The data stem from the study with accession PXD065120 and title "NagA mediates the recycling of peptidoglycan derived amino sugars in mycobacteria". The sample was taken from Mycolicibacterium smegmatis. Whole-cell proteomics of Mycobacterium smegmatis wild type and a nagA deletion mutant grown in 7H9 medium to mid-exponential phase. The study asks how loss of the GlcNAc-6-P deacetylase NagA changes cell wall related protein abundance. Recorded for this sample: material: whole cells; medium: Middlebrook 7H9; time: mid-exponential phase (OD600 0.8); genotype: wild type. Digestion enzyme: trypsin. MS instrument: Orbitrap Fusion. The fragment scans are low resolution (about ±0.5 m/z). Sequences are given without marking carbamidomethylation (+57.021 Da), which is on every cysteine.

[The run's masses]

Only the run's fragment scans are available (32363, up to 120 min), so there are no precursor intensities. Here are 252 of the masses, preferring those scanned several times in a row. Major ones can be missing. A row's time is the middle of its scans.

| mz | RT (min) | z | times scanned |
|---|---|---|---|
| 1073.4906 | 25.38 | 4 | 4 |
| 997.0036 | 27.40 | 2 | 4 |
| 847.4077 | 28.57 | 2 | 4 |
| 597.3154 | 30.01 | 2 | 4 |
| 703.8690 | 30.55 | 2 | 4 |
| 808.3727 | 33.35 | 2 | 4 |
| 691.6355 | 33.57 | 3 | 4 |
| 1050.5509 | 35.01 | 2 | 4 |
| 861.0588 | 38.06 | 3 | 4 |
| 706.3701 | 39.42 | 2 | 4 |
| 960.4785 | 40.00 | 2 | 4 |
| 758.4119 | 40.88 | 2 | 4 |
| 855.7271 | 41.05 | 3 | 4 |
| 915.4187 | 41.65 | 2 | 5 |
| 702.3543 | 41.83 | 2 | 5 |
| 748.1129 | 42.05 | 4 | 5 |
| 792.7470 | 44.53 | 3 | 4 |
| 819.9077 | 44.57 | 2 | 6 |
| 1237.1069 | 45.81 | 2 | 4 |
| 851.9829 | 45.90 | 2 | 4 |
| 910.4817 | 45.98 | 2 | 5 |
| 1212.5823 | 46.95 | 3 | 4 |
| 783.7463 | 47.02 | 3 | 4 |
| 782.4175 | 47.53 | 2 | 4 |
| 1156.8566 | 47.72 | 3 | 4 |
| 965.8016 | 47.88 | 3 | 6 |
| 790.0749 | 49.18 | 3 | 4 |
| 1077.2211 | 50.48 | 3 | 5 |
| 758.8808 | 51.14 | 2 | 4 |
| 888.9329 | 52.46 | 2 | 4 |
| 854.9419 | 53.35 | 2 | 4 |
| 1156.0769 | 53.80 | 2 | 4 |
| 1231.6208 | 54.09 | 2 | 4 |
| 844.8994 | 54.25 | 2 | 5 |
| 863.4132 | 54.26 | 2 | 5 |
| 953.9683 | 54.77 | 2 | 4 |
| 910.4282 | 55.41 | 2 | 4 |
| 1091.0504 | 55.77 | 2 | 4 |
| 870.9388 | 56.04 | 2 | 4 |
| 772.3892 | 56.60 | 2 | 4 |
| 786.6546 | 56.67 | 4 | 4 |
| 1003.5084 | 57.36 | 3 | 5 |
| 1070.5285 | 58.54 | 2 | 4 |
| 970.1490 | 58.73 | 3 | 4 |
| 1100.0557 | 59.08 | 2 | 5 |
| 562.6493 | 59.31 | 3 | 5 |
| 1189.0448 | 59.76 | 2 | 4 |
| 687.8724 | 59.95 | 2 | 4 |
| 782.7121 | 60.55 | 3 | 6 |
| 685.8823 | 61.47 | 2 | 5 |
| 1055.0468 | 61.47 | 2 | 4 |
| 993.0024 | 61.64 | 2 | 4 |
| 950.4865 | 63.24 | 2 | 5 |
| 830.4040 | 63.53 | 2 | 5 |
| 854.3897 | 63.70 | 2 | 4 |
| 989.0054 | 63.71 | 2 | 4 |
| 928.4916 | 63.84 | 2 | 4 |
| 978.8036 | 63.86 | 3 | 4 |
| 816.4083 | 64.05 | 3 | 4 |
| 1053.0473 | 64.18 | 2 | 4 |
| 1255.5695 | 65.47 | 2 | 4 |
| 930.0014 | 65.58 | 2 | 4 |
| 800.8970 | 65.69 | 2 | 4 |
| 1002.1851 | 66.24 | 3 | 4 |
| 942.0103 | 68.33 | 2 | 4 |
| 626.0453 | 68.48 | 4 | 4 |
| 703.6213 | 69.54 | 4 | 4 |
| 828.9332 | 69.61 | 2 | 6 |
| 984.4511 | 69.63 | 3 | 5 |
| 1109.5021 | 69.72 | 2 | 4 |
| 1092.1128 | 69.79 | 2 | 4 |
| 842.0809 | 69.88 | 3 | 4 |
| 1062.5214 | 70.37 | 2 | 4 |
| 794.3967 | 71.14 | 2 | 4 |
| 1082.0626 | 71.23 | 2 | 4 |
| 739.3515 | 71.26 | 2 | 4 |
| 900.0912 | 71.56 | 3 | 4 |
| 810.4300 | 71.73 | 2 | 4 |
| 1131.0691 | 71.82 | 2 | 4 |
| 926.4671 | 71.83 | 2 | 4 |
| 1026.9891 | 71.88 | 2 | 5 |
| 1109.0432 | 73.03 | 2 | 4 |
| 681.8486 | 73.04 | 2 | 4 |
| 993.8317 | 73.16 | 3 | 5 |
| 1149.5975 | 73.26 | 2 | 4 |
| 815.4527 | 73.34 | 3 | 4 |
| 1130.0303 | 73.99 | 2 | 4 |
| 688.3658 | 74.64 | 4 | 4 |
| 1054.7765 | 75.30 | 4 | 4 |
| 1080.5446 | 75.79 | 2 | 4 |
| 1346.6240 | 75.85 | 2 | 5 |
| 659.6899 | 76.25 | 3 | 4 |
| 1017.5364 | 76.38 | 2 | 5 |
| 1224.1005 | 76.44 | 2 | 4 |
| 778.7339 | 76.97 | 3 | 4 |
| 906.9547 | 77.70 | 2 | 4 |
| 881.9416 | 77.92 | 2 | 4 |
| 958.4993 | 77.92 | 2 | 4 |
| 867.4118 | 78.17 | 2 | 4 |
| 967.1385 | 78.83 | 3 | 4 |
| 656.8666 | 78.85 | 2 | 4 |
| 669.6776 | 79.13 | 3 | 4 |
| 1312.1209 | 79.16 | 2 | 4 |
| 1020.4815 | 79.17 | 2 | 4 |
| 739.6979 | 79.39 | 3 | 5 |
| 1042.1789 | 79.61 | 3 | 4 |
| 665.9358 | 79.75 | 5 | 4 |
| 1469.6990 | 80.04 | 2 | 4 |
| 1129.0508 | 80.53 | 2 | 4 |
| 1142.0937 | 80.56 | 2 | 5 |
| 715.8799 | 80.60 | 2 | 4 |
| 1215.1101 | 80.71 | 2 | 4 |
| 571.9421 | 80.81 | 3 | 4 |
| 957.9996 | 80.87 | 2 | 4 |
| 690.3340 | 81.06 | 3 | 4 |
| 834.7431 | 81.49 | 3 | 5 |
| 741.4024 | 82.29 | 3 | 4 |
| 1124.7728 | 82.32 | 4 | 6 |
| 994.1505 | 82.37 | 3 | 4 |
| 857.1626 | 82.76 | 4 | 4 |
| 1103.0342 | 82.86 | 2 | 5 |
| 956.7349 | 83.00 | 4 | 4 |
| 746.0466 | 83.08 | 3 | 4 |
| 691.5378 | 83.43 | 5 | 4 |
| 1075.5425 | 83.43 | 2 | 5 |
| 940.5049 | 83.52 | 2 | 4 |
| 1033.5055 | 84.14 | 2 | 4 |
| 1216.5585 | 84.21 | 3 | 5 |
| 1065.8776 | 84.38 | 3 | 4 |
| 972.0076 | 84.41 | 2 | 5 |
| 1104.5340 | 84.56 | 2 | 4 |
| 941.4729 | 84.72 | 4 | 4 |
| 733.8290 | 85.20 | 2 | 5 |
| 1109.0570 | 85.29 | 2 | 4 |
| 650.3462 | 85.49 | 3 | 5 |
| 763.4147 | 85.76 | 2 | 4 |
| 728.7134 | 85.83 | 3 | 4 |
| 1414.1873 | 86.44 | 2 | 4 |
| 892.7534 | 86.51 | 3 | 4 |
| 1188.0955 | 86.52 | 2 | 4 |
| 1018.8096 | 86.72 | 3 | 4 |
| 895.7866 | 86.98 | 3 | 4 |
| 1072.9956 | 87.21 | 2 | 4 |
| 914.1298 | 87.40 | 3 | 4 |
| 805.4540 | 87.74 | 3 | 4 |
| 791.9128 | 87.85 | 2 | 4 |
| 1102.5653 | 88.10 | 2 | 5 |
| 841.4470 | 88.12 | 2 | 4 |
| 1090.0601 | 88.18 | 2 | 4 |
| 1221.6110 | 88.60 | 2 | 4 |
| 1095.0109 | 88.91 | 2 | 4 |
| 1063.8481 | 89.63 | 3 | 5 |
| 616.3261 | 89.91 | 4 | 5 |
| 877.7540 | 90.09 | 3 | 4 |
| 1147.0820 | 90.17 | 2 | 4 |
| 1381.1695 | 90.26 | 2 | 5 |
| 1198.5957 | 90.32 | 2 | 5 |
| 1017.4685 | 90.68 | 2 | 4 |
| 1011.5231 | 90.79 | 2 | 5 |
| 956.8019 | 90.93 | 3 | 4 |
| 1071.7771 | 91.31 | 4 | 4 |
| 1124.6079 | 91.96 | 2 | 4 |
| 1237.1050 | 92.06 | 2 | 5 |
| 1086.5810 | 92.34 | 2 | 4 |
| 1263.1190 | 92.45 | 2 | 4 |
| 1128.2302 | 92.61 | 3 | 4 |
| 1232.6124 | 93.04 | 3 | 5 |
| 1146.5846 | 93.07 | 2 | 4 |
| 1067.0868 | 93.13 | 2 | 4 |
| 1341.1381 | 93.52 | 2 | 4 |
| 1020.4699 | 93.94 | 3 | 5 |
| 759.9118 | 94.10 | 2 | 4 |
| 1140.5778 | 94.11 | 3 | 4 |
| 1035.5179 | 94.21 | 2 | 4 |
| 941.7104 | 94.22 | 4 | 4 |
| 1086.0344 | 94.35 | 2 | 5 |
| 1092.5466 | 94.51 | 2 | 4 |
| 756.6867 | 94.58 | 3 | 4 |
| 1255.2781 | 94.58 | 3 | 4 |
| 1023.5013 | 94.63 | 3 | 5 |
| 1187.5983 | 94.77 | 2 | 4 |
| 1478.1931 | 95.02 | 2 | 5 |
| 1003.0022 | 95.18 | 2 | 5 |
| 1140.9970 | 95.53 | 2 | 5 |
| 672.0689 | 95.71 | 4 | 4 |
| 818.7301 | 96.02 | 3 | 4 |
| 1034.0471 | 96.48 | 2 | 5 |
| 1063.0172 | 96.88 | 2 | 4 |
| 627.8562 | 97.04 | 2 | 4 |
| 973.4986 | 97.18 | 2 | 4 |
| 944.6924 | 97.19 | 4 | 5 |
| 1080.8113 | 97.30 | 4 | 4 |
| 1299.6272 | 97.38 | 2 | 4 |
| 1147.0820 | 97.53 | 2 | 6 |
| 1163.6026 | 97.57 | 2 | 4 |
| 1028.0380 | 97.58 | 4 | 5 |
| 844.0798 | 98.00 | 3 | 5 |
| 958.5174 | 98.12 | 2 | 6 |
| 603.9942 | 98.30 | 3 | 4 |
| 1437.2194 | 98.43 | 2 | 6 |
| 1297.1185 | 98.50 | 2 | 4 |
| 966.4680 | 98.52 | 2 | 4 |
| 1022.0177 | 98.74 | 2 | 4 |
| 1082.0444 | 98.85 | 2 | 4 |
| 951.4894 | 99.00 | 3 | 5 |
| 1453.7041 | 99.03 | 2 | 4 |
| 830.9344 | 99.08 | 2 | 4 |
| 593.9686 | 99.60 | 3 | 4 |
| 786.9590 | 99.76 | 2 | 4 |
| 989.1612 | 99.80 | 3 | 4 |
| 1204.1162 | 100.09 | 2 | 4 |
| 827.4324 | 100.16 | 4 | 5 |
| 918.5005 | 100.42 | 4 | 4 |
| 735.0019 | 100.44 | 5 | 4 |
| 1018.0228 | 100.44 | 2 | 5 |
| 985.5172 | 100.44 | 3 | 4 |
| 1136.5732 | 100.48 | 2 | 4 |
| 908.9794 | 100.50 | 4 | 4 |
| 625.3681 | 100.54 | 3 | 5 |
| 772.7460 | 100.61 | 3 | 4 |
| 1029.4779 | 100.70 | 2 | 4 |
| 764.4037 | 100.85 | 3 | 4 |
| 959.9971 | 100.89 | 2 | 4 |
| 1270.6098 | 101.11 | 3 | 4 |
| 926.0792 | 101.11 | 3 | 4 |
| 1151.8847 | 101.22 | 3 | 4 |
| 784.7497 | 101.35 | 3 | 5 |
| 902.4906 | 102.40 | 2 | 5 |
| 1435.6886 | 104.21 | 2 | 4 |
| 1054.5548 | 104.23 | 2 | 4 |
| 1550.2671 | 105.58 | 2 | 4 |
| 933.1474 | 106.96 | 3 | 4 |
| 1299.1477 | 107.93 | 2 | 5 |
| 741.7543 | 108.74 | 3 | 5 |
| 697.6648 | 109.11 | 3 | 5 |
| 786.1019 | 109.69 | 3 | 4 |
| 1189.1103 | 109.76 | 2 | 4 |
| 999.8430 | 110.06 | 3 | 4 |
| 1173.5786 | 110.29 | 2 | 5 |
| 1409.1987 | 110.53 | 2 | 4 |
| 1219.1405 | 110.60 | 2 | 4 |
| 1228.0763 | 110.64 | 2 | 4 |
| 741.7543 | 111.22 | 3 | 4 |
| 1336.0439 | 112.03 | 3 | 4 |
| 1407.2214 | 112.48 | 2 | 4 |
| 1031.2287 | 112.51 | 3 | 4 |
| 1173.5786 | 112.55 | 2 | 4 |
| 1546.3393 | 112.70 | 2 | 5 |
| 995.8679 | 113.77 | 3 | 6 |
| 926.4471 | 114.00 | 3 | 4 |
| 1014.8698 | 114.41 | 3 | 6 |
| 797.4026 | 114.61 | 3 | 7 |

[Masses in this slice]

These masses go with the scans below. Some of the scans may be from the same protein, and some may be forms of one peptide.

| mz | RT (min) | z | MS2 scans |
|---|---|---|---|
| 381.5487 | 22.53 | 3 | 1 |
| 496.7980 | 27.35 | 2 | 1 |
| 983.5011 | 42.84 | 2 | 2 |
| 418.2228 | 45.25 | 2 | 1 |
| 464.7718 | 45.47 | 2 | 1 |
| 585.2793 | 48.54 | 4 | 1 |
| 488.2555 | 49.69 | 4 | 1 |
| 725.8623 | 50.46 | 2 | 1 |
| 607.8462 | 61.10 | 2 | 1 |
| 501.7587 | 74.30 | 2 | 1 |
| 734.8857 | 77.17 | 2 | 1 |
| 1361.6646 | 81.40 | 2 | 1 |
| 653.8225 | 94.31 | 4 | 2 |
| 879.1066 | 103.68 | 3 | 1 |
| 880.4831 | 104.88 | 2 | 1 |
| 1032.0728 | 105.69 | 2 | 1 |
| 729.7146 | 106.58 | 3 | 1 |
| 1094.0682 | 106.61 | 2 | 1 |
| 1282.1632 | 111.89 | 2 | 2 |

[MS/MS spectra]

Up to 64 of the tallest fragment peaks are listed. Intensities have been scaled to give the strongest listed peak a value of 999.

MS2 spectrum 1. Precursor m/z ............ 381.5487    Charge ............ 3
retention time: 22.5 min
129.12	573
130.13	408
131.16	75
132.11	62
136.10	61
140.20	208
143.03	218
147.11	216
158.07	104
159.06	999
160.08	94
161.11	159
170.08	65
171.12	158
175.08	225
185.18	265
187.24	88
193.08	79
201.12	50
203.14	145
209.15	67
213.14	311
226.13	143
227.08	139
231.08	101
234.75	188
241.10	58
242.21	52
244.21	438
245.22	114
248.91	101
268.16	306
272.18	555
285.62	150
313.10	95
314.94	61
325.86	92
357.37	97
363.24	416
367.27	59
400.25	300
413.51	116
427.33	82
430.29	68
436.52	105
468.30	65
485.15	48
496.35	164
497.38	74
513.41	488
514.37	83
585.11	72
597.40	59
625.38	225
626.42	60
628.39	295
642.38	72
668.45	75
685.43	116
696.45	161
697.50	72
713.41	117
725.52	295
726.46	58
Assignment: KRVEEAWPK (99%)
Source protein: glycogen phosphorylase (MSMEG_4915, A0R1Y2)
What each peak is: 159.06: W immonium, 129.12: y(1)-H2O, 513.41: b(4), 244.21: y(2), 147.11: y(1), 226.13: y(2)-H2O, 713.41: b(6), 357.37: b(6)++, 514.37: b(4) isotope, 642.38: b(5), 430.29: y(3), 367.27: b(3)-NH3

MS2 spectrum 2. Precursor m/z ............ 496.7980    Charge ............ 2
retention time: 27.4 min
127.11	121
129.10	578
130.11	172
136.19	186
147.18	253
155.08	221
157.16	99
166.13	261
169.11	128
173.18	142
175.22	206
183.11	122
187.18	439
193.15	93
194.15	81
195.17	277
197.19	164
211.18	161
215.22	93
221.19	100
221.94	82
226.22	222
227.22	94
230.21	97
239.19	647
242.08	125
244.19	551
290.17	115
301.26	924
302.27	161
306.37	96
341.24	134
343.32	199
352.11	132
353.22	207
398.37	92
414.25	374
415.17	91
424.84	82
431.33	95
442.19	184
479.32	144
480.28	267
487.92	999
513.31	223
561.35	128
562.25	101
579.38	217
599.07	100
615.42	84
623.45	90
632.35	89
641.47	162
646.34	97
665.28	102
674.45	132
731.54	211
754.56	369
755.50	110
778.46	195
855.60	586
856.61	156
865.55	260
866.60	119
Assignment: HTLQVLGPK (99%)
Source protein: glycogen phosphorylase (MSMEG_4915, A0R1Y2)
What each peak is: 487.92: p-H2O++, 301.26: y(3), 239.19: b(2), 855.60: y(8), 129.10: y(1)-H2O, 244.19: y(2), 414.25: y(4), 754.56: y(7), 480.28: b(4), 147.18: y(1), 513.31: y(5), 226.22: y(2)-H2O, 579.38: b(5), 731.54: b(7)-H2O, 641.47: y(6), 211.18: a(2), 856.61: y(8) isotope, 352.11: b(3), 674.45: b(6)-H2O, 561.35: b(5)-H2O, 755.50: y(7) isotope, 221.19: b(2)-H2O, 415.17: y(4) isotope

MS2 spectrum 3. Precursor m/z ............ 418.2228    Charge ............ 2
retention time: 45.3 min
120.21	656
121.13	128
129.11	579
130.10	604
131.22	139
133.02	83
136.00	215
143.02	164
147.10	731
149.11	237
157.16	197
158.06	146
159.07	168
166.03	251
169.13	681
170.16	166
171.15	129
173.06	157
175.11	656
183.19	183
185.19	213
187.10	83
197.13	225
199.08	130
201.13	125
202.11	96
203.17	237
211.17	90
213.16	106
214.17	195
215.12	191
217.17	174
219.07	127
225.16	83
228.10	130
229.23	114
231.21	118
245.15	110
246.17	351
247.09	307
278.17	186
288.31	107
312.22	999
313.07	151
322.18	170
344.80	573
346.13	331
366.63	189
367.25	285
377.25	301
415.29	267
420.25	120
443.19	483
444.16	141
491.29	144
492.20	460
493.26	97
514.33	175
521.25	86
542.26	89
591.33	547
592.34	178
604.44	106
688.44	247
Assignment: FPVDMVK (99%)
Source protein: glycogen phosphorylase (MSMEG_4915, A0R1Y2)
What each peak is: 147.10: y(1), 129.11: y(1)-H2O, 344.80: y(6)++, 591.33: y(5), 492.20: y(4), 246.17: y(2), 377.25: y(3), 688.44: y(6), 592.34: y(5) isotope, 217.17: a(2), 245.15: b(2), 493.26: y(4) isotope

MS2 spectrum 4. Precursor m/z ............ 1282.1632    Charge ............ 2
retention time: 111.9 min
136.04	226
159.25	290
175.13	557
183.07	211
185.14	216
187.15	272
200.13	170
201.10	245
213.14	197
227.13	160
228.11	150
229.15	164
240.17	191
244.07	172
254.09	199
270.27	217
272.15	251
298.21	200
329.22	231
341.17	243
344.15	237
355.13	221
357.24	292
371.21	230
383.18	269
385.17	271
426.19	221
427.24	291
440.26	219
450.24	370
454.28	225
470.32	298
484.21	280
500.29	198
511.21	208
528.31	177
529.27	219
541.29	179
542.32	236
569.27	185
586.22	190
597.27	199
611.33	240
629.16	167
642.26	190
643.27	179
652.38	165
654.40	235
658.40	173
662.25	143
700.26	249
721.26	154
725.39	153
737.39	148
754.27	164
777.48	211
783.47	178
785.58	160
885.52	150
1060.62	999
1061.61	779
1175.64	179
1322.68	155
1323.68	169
Assignment: GAAEAELGWIATAFDPSVLTIGFAR (99%)
Source protein: glycogen phosphorylase (MSMEG_4915, A0R1Y2)
What each peak is: 1060.62: y(10), 1061.61: y(10) isotope, 175.13: y(1), 450.24: y(4), 159.25: W immonium, 329.22: b(4), 529.27: b(6), 777.48: y(7), 511.21: b(6)-H2O, 642.26: b(7), 1175.64: y(11), 783.47: y(15)++, 200.13: b(3), 229.15: y(2)-NH3, 1322.68: y(12), 885.52: b(9)

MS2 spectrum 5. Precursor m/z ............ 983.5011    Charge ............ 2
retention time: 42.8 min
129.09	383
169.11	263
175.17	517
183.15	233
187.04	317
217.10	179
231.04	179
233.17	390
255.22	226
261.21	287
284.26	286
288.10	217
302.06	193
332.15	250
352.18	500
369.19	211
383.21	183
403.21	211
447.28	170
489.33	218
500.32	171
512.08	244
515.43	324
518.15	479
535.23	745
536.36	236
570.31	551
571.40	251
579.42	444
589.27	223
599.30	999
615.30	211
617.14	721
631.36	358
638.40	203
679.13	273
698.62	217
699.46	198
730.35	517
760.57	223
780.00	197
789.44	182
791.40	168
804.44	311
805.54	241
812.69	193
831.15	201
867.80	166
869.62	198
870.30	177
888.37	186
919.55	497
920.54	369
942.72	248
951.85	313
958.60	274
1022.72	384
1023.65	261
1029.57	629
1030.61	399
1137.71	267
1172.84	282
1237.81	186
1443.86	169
Assignment: VDDTDAIVDPVKVPM[+15.9949]AHK (90%)
Source protein: glycogen phosphorylase (MSMEG_4915, A0R1Y2)
What each peak is: 599.30: y(5), 617.14: b(6), 730.35: b(7), 518.15: a(5), 1022.72: y(9), 129.09: y(1)-H2O, 187.04: a(2), 284.26: y(2), 1137.71: y(10), 1023.65: y(9) isotope, 512.08: y(9)++, 589.27: a(6), 698.62: y(6), 403.21: a(4), 302.06: a(3)

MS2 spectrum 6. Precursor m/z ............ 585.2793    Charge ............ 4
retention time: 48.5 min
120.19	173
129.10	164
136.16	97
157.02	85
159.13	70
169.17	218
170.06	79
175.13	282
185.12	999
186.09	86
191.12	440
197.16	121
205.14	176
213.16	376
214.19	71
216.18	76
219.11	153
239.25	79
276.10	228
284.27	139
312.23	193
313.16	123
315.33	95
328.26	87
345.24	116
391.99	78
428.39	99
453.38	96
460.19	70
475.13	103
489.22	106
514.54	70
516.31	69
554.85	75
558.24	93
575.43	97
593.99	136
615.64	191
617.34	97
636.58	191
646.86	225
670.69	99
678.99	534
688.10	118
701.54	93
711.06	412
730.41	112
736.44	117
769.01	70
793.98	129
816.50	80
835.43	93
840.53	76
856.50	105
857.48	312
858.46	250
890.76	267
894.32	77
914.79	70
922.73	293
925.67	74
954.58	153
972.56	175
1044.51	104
Assignment: VIAFGAEDDPSKFNM[+15.9949]AHM[+15.9949]GLR (99%)
Source protein: glycogen phosphorylase (MSMEG_4915, A0R1Y2)
What each peak is: 185.12: a(2), 711.06: y(12)++, 213.16: b(2), 175.13: y(1), 890.76: y(15)++, 120.19: F immonium, 954.58: y(17)++, 284.27: b(3), 345.24: y(3), 315.33: y(5)++, 328.26: y(3)-NH3, 157.02: y(1)-H2O, 216.18: b(4)++, 554.85: y(9)++

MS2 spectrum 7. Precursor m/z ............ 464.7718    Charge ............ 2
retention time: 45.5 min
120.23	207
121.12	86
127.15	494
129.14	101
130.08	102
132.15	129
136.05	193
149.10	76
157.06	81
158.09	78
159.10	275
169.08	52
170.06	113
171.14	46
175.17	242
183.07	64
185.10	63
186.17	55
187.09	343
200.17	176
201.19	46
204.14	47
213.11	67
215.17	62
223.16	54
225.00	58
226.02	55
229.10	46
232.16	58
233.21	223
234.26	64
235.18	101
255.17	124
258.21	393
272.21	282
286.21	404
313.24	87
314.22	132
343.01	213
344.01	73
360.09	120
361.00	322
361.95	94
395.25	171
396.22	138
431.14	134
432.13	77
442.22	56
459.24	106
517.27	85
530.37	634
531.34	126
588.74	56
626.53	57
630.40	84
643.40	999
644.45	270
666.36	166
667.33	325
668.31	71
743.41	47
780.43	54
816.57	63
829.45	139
Assignment: VWIAQVGR (99%)
Source protein: glycogen phosphorylase (MSMEG_4915, A0R1Y2)
What each peak is: 643.40: y(6), 530.37: y(5), 286.21: b(2), 258.21: a(2), 159.10: W immonium, 644.45: y(6) isotope, 175.17: y(1), 829.45: y(7), 314.22: y(3)-NH3, 531.34: y(5) isotope, 459.24: y(4), 313.24: y(3)-H2O, 157.06: y(1)-H2O, 215.17: y(2)-NH3, 232.16: y(2)

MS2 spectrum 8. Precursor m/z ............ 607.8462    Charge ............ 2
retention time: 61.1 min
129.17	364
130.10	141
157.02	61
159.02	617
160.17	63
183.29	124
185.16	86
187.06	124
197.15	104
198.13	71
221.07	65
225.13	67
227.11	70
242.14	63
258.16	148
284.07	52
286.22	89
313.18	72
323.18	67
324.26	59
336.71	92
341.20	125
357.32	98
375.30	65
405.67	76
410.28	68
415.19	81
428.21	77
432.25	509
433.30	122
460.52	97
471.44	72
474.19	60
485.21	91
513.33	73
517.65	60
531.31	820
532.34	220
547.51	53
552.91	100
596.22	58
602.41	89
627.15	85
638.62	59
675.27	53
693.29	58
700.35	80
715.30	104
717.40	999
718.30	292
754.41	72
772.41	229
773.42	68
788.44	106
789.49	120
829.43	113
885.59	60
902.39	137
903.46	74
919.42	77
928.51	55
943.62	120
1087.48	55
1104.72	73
Assignment: SALNGGLNLSIR (90%)
Source protein: glycogen phosphorylase (MSMEG_4915, A0R1Y2)
What each peak is: 159.02: b(2), 772.41: y(7), 943.62: y(9), 829.43: y(8), 715.30: y(6), 602.41: y(5), 415.19: a(5) or y(8)++, 754.41: y(7)-H2O, 773.42: y(7) isotope, 375.30: y(3), 157.02: y(1)-H2O, 596.22: b(7)-NH3

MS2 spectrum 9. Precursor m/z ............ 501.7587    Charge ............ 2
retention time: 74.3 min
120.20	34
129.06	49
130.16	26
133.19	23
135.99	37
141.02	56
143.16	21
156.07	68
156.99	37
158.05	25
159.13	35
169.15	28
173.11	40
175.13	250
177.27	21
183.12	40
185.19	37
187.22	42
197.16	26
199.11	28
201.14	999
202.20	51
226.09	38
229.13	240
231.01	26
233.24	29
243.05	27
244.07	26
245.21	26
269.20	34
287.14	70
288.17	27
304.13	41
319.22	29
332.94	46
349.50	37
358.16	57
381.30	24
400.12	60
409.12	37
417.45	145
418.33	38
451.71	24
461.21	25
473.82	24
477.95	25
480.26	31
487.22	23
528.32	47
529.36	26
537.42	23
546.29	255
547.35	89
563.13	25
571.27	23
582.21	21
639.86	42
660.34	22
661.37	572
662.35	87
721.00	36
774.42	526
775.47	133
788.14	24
Assignment: DIIDELER (99%)
Source protein: Mycofactocin maturase MftC (mftC, A0QSB8)
What each peak is: 201.14: a(2), 661.37: y(5), 774.42: y(6), 546.29: y(4), 175.13: y(1), 229.13: b(2), 417.45: y(3), 775.47: y(6) isotope, 547.35: y(4) isotope, 662.35: y(5) isotope, 287.14: y(2)-NH3, 528.32: y(4)-H2O, 304.13: y(2), 418.33: y(3) isotope

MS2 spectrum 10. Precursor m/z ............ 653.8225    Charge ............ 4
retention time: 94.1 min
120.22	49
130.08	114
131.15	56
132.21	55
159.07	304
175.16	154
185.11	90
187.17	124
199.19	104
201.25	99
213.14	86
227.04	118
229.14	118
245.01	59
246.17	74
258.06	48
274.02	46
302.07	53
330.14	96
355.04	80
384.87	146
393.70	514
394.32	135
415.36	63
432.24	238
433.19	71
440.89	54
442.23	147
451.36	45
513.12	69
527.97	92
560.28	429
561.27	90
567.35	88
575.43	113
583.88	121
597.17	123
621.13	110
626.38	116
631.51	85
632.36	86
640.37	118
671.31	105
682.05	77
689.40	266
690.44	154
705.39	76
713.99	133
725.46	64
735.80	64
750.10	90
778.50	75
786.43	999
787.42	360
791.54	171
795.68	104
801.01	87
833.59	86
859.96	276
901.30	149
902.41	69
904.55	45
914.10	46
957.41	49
Assignment: WSWHKPTQDLFATIDPEQWAR (99%)
Source protein: glycogen phosphorylase (MSMEG_4915, A0R1Y2)
What each peak is: 786.43: y(6), 393.70: y(6)++, 560.28: y(4), 787.42: y(6) isotope, 159.07: W immonium, 689.40: y(5), 432.24: y(3), 175.16: y(1), 690.44: y(5) isotope, 901.30: y(7), 442.23: b(3)-H2O, 713.99: b(11)++, 597.17: b(4), 583.88: b(9)++, 640.37: b(10)++, 229.14: y(2)-NH3, 671.31: y(5)-H2O, 561.27: y(4) isotope, 631.51: b(10)-H2O++, 433.19: y(3) isotope, 902.41: y(7) isotope, 725.46: b(5), 120.22: F immonium, 914.10: b(15)++, 274.02: b(2), 451.36: y(7)++

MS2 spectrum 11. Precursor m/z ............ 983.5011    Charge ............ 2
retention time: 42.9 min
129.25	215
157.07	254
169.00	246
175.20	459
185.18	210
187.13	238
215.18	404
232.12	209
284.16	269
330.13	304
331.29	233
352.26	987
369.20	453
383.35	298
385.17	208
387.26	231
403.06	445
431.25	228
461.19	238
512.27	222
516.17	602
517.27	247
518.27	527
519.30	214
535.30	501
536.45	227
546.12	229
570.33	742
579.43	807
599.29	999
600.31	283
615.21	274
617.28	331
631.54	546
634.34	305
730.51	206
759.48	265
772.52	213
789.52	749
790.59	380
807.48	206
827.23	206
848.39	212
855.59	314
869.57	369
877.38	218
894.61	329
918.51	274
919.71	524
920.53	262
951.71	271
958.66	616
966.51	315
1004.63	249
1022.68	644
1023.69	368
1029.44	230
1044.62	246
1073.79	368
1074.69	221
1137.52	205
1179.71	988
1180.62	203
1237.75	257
The same precursor as scan 5 and at about the same time. Recurring here: that scan's b(6), b(7), y(2), y(5), y(9) and y(10).
Assignment: VDDTDAIVDPVKVPM[+15.9949]AHK (99%)
Source protein: glycogen phosphorylase (MSMEG_4915, A0R1Y2)
What each peak is: 599.29: y(5), 1022.68: y(9), 518.27: a(5), 215.18: b(2), 1023.69: y(9) isotope, 617.28: b(6), 330.13: b(3), 600.31: y(5) isotope, 284.16: y(2), 187.13: a(2), 546.12: b(5), 431.25: b(4), 129.25: y(1)-H2O, 730.51: b(7), 1137.52: y(10)

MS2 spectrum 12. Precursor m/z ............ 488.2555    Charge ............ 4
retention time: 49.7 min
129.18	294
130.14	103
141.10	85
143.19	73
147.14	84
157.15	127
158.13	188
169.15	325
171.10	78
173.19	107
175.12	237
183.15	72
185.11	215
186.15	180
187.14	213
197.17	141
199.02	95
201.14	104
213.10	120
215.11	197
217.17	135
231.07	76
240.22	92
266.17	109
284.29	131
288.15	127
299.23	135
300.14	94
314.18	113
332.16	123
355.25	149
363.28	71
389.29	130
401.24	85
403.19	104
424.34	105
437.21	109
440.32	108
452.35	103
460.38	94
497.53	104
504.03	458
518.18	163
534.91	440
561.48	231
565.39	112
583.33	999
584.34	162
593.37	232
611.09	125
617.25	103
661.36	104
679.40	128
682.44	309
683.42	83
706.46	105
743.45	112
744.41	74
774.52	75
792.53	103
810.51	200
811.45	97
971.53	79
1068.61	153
Relative to scan 5, the neutral mass is about 15.99 Da lighter. Recurring here: that scan's b(6) and y(2). Moved by the same mass, divided by the ion's charge: that scan's y(5) to 583.33, y(6) to 682.44, y(9)++ to 504.03.
Assignment: VDDTDAIVDPVKVPMAHK (99%)
Source protein: glycogen phosphorylase (MSMEG_4915, A0R1Y2)
What each peak is: 583.33: y(5), 504.03: y(9)++, 682.44: y(6), 129.18: y(1)-H2O, 561.48: y(10)++, 187.14: a(2), 810.51: y(7), 215.11: b(2), 584.34: y(5) isotope, 355.25: y(3), 197.17: b(2)-H2O, 284.29: y(2), 611.09: y(11)++, 266.17: y(2)-H2O, 403.19: a(4), 792.53: y(7)-H2O, 617.25: b(6), 147.14: y(1), 683.42: y(6) isotope

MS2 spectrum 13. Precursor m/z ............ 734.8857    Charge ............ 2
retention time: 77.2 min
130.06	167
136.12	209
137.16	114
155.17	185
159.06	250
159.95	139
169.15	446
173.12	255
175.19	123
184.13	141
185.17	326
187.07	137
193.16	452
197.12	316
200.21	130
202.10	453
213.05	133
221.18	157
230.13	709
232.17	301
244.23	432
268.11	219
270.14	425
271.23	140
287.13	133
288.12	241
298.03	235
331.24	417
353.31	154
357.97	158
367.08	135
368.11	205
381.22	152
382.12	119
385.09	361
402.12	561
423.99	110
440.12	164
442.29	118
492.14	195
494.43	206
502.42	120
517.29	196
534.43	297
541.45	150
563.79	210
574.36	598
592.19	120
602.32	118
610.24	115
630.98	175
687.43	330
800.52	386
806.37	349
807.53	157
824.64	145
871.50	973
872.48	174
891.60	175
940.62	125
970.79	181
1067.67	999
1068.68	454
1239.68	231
Assignment: NDGDPVALLGSVSPK (99%)
Source protein: glycogen phosphorylase (MSMEG_4915, A0R1Y2)
What each peak is: 1067.67: y(11), 871.50: y(9), 230.13: b(2), 574.36: y(6), 402.12: b(4), 1068.68: y(11) isotope, 202.10: a(2), 244.23: y(2), 270.14: b(3)-NH3, 331.24: y(3), 800.52: y(8), 385.09: b(4)-NH3, 687.43: y(7), 534.43: y(11)++, 1239.68: y(13), 517.29: y(5), 872.48: y(9) isotope, 130.06: y(1)-NH3, 213.05: b(2)-NH3, 287.13: b(3)

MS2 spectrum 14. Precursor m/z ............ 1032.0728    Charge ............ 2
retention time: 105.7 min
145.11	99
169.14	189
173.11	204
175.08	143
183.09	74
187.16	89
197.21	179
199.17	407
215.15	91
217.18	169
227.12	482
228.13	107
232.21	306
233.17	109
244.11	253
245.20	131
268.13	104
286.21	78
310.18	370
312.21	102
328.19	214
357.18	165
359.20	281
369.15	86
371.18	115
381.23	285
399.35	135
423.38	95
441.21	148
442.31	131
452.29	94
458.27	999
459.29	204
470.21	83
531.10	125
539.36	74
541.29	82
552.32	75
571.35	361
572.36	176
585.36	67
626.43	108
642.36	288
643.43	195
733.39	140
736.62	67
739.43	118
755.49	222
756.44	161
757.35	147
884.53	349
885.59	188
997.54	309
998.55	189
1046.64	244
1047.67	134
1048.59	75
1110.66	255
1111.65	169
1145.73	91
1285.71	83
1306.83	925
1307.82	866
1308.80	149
Assignment: LLTAADGDPVLIELALPEGR (99%)
Source protein: glycogen phosphorylase (MSMEG_4915, A0R1Y2)
What each peak is: 458.27: y(4), 1306.83: y(12), 1307.82: y(12) isotope, 227.12: b(2), 199.17: a(2), 310.18: b(3)-H2O, 571.35: y(5), 884.53: y(8), 997.54: y(9), 232.21: y(2), 642.36: y(6) or b(7), 381.23: b(4)-H2O, 1110.66: y(10), 755.49: y(7), 328.19: b(3), 459.29: y(4) isotope, 998.55: y(9) isotope, 885.59: y(8) isotope, 572.36: y(5) isotope, 1111.65: y(10) isotope, 441.21: y(4)-NH3, 757.35: b(8), 175.08: y(1), 399.35: b(4), 739.43: b(8)-H2O, 452.29: b(5)-H2O, 215.15: y(2)-NH3, 470.21: b(5), 585.36: b(6)

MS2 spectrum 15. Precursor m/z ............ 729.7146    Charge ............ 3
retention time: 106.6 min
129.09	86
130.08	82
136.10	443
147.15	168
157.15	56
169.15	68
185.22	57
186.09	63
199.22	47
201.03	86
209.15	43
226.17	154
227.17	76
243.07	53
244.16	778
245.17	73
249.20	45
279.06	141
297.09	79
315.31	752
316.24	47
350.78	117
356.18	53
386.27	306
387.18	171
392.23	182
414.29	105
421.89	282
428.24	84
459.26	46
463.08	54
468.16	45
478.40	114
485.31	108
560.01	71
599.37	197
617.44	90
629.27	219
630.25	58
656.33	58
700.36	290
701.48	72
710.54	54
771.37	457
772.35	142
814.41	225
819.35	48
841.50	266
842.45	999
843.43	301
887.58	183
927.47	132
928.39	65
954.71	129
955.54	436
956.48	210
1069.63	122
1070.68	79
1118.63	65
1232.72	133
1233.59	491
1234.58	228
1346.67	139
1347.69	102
Assignment: RDDLEAAALYDLLENAVAPK (99%)
Source protein: glycogen phosphorylase (MSMEG_4915, A0R1Y2)
What each peak is: 842.45: b(8), 244.16: y(2), 315.31: y(3), 1233.59: b(11), 771.37: b(7), 136.10: Y immonium, 955.54: b(9), 386.27: b(7)++, 843.43: b(8) isotope, 700.36: b(6), 421.89: b(8)++, 841.50: y(8), 1234.58: b(11) isotope, 814.41: a(8), 629.27: b(5), 956.48: b(9) isotope, 599.37: y(6), 887.58: b(16)++, 147.15: y(1), 226.17: y(2)-H2O, 772.35: b(7) isotope, 1346.67: b(12), 1232.72: y(11), 927.47: a(9), 954.71: y(9), 1069.63: y(10), 350.78: b(6)++, 478.40: b(9)++, 485.31: y(5), 414.29: y(4), 1347.69: b(12) isotope, 129.09: a(1) or y(1)-H2O, 1070.68: y(10) isotope, 701.48: b(6) isotope, 560.01: b(10)++, 1118.63: b(10), 630.25: b(5) isotope, 710.54: y(7)-H2O

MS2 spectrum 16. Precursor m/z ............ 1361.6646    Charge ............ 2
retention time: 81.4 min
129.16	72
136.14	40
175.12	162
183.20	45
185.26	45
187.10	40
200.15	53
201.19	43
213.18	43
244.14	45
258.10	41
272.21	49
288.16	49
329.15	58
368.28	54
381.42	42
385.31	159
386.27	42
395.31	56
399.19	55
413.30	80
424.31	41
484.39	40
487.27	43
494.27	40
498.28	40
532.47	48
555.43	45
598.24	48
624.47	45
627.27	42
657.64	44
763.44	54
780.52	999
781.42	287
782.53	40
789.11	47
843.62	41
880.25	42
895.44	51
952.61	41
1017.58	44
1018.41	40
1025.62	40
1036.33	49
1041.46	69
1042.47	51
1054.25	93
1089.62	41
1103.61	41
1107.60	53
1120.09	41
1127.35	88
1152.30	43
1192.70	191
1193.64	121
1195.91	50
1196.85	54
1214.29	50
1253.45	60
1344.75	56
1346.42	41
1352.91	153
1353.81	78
Assignment: QSLTADGWQHENYPSLDPQGLPLR (99%)
Source protein: glycogen phosphorylase (MSMEG_4915, A0R1Y2)
What each peak is: 780.52: y(7), 781.42: y(7) isotope, 1192.70: y(11), 175.12: y(1), 385.31: y(3), 1352.91: p-H2O++, 1193.64: y(11) isotope, 1054.25: y(18)++, 413.30: b(4)-NH3, 1253.45: b(11), 329.15: b(3), 368.28: y(3)-NH3, 763.44: y(7)-NH3, 1107.60: b(10)-NH3, 895.44: y(8), 288.16: y(2), 598.24: b(6)-H2O, 555.43: y(5), 386.27: y(3) isotope, 498.28: y(4), 484.39: b(5)-NH3, 136.14: Y immonium, 1025.62: y(17)++

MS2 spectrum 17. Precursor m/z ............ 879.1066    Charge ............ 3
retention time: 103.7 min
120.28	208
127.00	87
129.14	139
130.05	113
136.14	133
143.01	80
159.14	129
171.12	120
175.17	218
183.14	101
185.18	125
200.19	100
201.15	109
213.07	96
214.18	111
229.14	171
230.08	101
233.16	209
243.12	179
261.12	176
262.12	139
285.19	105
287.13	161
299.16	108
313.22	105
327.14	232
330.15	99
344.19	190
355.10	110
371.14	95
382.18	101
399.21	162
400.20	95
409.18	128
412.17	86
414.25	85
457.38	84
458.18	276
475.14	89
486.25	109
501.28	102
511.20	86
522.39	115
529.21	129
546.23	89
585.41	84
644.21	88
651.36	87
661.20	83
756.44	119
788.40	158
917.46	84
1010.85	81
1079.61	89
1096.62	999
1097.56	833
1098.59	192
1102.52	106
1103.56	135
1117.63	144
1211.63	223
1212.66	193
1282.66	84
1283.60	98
Assignment: FLAGNILSDGGFQNVWQHSELFR (90%)
Source protein: Mycofactocin maturase MftC (mftC, A0QSB8)
What each peak is: 175.17: y(1), 233.16: a(2), 243.12: b(2)-H2O, 261.12: b(2), 788.40: y(6), 159.14: W immonium, 486.25: b(5)-NH3, 1102.52: y(8), 371.14: b(4)-H2O, 546.23: y(4)-H2O, 651.36: y(5), 661.20: b(13)++, 1010.85: y(17)++

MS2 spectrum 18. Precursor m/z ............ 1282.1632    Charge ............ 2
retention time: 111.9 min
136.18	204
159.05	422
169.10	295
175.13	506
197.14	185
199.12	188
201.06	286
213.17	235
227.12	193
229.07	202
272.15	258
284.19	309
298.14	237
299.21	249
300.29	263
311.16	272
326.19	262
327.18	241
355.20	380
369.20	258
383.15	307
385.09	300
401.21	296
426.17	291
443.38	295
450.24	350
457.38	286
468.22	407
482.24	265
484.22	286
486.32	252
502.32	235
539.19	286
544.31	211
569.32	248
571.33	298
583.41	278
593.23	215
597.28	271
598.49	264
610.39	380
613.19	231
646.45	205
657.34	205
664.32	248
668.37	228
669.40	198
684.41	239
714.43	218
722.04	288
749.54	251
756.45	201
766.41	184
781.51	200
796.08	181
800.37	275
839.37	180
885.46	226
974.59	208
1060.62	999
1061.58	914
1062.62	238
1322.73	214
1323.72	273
The same precursor as scan 4 and at about the same time. Recurring here: that scan's b(9), y(1), y(4), y(10) and y(12).
Assignment: GAAEAELGWIATAFDPSVLTIGFAR (90%)
Source protein: glycogen phosphorylase (MSMEG_4915, A0R1Y2)
What each peak is: 1060.62: y(10), 175.13: y(1), 159.05: W immonium, 450.24: y(4), 311.16: b(4)-H2O, 664.32: y(6), 885.46: b(9), 1322.73: y(12), 646.45: y(6)-H2O, 229.07: y(2)-NH3

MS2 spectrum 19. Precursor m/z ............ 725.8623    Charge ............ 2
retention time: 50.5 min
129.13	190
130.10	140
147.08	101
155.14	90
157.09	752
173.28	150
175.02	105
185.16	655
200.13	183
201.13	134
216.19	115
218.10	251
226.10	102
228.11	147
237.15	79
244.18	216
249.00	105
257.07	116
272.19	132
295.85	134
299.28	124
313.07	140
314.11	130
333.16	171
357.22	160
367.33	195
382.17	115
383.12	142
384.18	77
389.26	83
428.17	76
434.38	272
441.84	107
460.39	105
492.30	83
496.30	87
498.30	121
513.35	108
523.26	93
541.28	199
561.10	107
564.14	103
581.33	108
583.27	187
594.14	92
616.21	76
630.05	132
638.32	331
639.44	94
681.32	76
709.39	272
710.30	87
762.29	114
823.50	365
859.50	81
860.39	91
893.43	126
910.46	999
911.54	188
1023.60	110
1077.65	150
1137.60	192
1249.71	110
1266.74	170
Assignment: ALENLSNAGFTDAK (99%)
Source protein: Mycofactocin maturase MftC (mftC, A0QSB8)
What each peak is: 910.46: y(9), 157.09: a(2), 185.16: b(2), 823.50: y(8), 638.32: y(6), 709.39: y(7), 434.38: y(4), 218.10: y(2), 541.28: b(5), 1137.60: y(11), 129.13: y(1)-H2O, 911.54: y(9) isotope, 200.13: y(2)-H2O, 333.16: y(3), 1266.74: y(12), 893.43: y(9)-NH3, 1023.60: y(10), 581.33: y(5), 513.35: a(5), 147.08: y(1), 639.44: y(6) isotope, 523.26: b(5)-H2O, 710.30: y(7) isotope, 681.32: y(13)-H2O++, 428.17: b(4)

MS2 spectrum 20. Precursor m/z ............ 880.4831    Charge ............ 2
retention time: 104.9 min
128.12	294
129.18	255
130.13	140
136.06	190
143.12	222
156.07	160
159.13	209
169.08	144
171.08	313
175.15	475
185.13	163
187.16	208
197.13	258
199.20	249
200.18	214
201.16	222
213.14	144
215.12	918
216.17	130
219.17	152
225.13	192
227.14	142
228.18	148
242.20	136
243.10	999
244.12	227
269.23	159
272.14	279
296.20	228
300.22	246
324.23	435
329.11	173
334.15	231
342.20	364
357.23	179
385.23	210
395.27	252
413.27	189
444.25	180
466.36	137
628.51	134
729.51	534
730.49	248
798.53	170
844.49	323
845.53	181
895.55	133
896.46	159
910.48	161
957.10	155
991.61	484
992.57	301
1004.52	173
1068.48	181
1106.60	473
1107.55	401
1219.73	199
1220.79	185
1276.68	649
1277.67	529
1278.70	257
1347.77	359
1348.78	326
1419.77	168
Assignment: ELVAAGLDFDTALAVVR (99%)
Source protein: glycogen phosphorylase (MSMEG_4915, A0R1Y2)
What each peak is: 243.10: b(2), 215.12: a(2), 1276.68: y(12), 729.51: y(7), 1277.67: y(12) isotope, 991.61: y(9), 175.15: y(1), 1106.60: y(10), 324.23: b(3)-H2O, 1107.55: y(10) isotope, 342.20: b(3), 1347.77: y(13), 1348.78: y(13) isotope, 844.49: y(8), 992.57: y(9) isotope, 395.27: b(4)-H2O, 730.49: y(7) isotope, 385.23: a(4), 1219.73: y(11), 225.13: b(2)-H2O, 413.27: b(4), 1220.79: y(11) isotope, 845.53: y(8) isotope, 444.25: y(4), 466.36: b(5)-H2O, 628.51: y(6)

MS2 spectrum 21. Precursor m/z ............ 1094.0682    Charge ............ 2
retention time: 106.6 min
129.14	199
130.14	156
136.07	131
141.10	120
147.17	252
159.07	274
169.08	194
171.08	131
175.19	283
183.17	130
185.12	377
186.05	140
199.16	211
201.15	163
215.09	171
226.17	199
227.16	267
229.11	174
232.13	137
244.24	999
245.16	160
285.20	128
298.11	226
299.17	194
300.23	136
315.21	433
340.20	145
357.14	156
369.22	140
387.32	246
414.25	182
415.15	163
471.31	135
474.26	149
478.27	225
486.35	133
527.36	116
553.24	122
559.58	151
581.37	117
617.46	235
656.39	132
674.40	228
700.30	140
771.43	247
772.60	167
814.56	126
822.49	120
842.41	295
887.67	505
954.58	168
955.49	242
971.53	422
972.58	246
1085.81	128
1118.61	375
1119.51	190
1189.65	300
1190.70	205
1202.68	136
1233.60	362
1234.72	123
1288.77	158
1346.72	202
Same neutral mass as scan 15, in a different charge state and at about the same time. Recurring here: scan 15's b(10), b(11), b(12), b(16)++, y(1), y(3), y(4) and y(9).
Assignment: RDDLEAAALYDLLENAVAPK (99%)
Source protein: glycogen phosphorylase (MSMEG_4915, A0R1Y2)
What each peak is: 244.24: y(2) or a(2), 887.67: b(16)++, 315.21: y(3), 1118.61: b(10), 1233.60: b(11), 842.41: b(8), 227.16: y(2)-NH3, 147.17: y(1), 771.43: b(7), 387.32: b(3), 955.49: b(9), 1346.72: b(12), 129.14: a(1) or y(1)-H2O, 226.17: y(2)-H2O, 1119.51: b(10) isotope, 414.25: y(4), 954.58: y(9), 369.22: b(3)-H2O, 700.30: b(6), 136.07: Y immonium, 814.56: a(8), 1234.72: b(11) isotope, 581.37: y(6)-H2O

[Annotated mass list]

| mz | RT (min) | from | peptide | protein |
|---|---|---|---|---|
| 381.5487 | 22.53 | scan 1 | KRVEEAWPK | glycogen phosphorylase (A0R1Y2) |
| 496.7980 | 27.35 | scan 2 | HTLQVLGPK | glycogen phosphorylase (A0R1Y2) |
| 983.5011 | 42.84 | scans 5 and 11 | VDDTDAIVDPVKVPM[+15.9949]AHK | glycogen phosphorylase (A0R1Y2) |
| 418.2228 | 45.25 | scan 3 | FPVDMVK | glycogen phosphorylase (A0R1Y2) |
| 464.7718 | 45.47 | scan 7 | VWIAQVGR | glycogen phosphorylase (A0R1Y2) |
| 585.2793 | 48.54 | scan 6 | VIAFGAEDDPSKFNM[+15.9949]AHM[+15.9949]GLR | glycogen phosphorylase (A0R1Y2) |
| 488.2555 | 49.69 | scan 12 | VDDTDAIVDPVKVPMAHK | glycogen phosphorylase (A0R1Y2) |
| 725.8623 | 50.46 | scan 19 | ALENLSNAGFTDAK | mftC |
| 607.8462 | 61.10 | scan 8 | SALNGGLNLSIR | glycogen phosphorylase (A0R1Y2) |
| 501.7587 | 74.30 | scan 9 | DIIDELER | mftC |
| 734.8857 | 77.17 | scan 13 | NDGDPVALLGSVSPK | glycogen phosphorylase (A0R1Y2) |
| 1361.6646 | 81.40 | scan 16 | QSLTADGWQHENYPSLDPQGLPLR | glycogen phosphorylase (A0R1Y2) |
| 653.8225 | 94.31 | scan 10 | WSWHKPTQDLFATIDPEQWAR | glycogen phosphorylase (A0R1Y2) |
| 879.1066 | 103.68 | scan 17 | FLAGNILSDGGFQNVWQHSELFR | mftC |
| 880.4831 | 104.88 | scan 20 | ELVAAGLDFDTALAVVR | glycogen phosphorylase (A0R1Y2) |
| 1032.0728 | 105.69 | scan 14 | LLTAADGDPVLIELALPEGR | glycogen phosphorylase (A0R1Y2) |
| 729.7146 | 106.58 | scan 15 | RDDLEAAALYDLLENAVAPK | glycogen phosphorylase (A0R1Y2) |
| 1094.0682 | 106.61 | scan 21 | RDDLEAAALYDLLENAVAPK | glycogen phosphorylase (A0R1Y2) |
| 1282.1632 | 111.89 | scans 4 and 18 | GAAEAELGWIATAFDPSVLTIGFAR | glycogen phosphorylase (A0R1Y2) |

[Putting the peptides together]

- Scans 1, 2, 3, 4, 5, 6, 7, 8, 10, 11, 12, 13, 14, 15, 16, 18, 20 and 21: 14 peptides of glycogen phosphorylase (MSMEG_4915, A0R1Y2). These scans cover residues 29-64, 162-205, 211-218, 297-313, 331-337, 361-381, 492-516, 619-630, 657-676, 695-703, 748-756 and 802-819 of its 866 residues.
- Scans 9, 17 and 19: 3 peptides of Mycofactocin maturase MftC (mftC, A0QSB8). These scans cover residues 58-65, 150-163 and 279-301 of its 392 residues.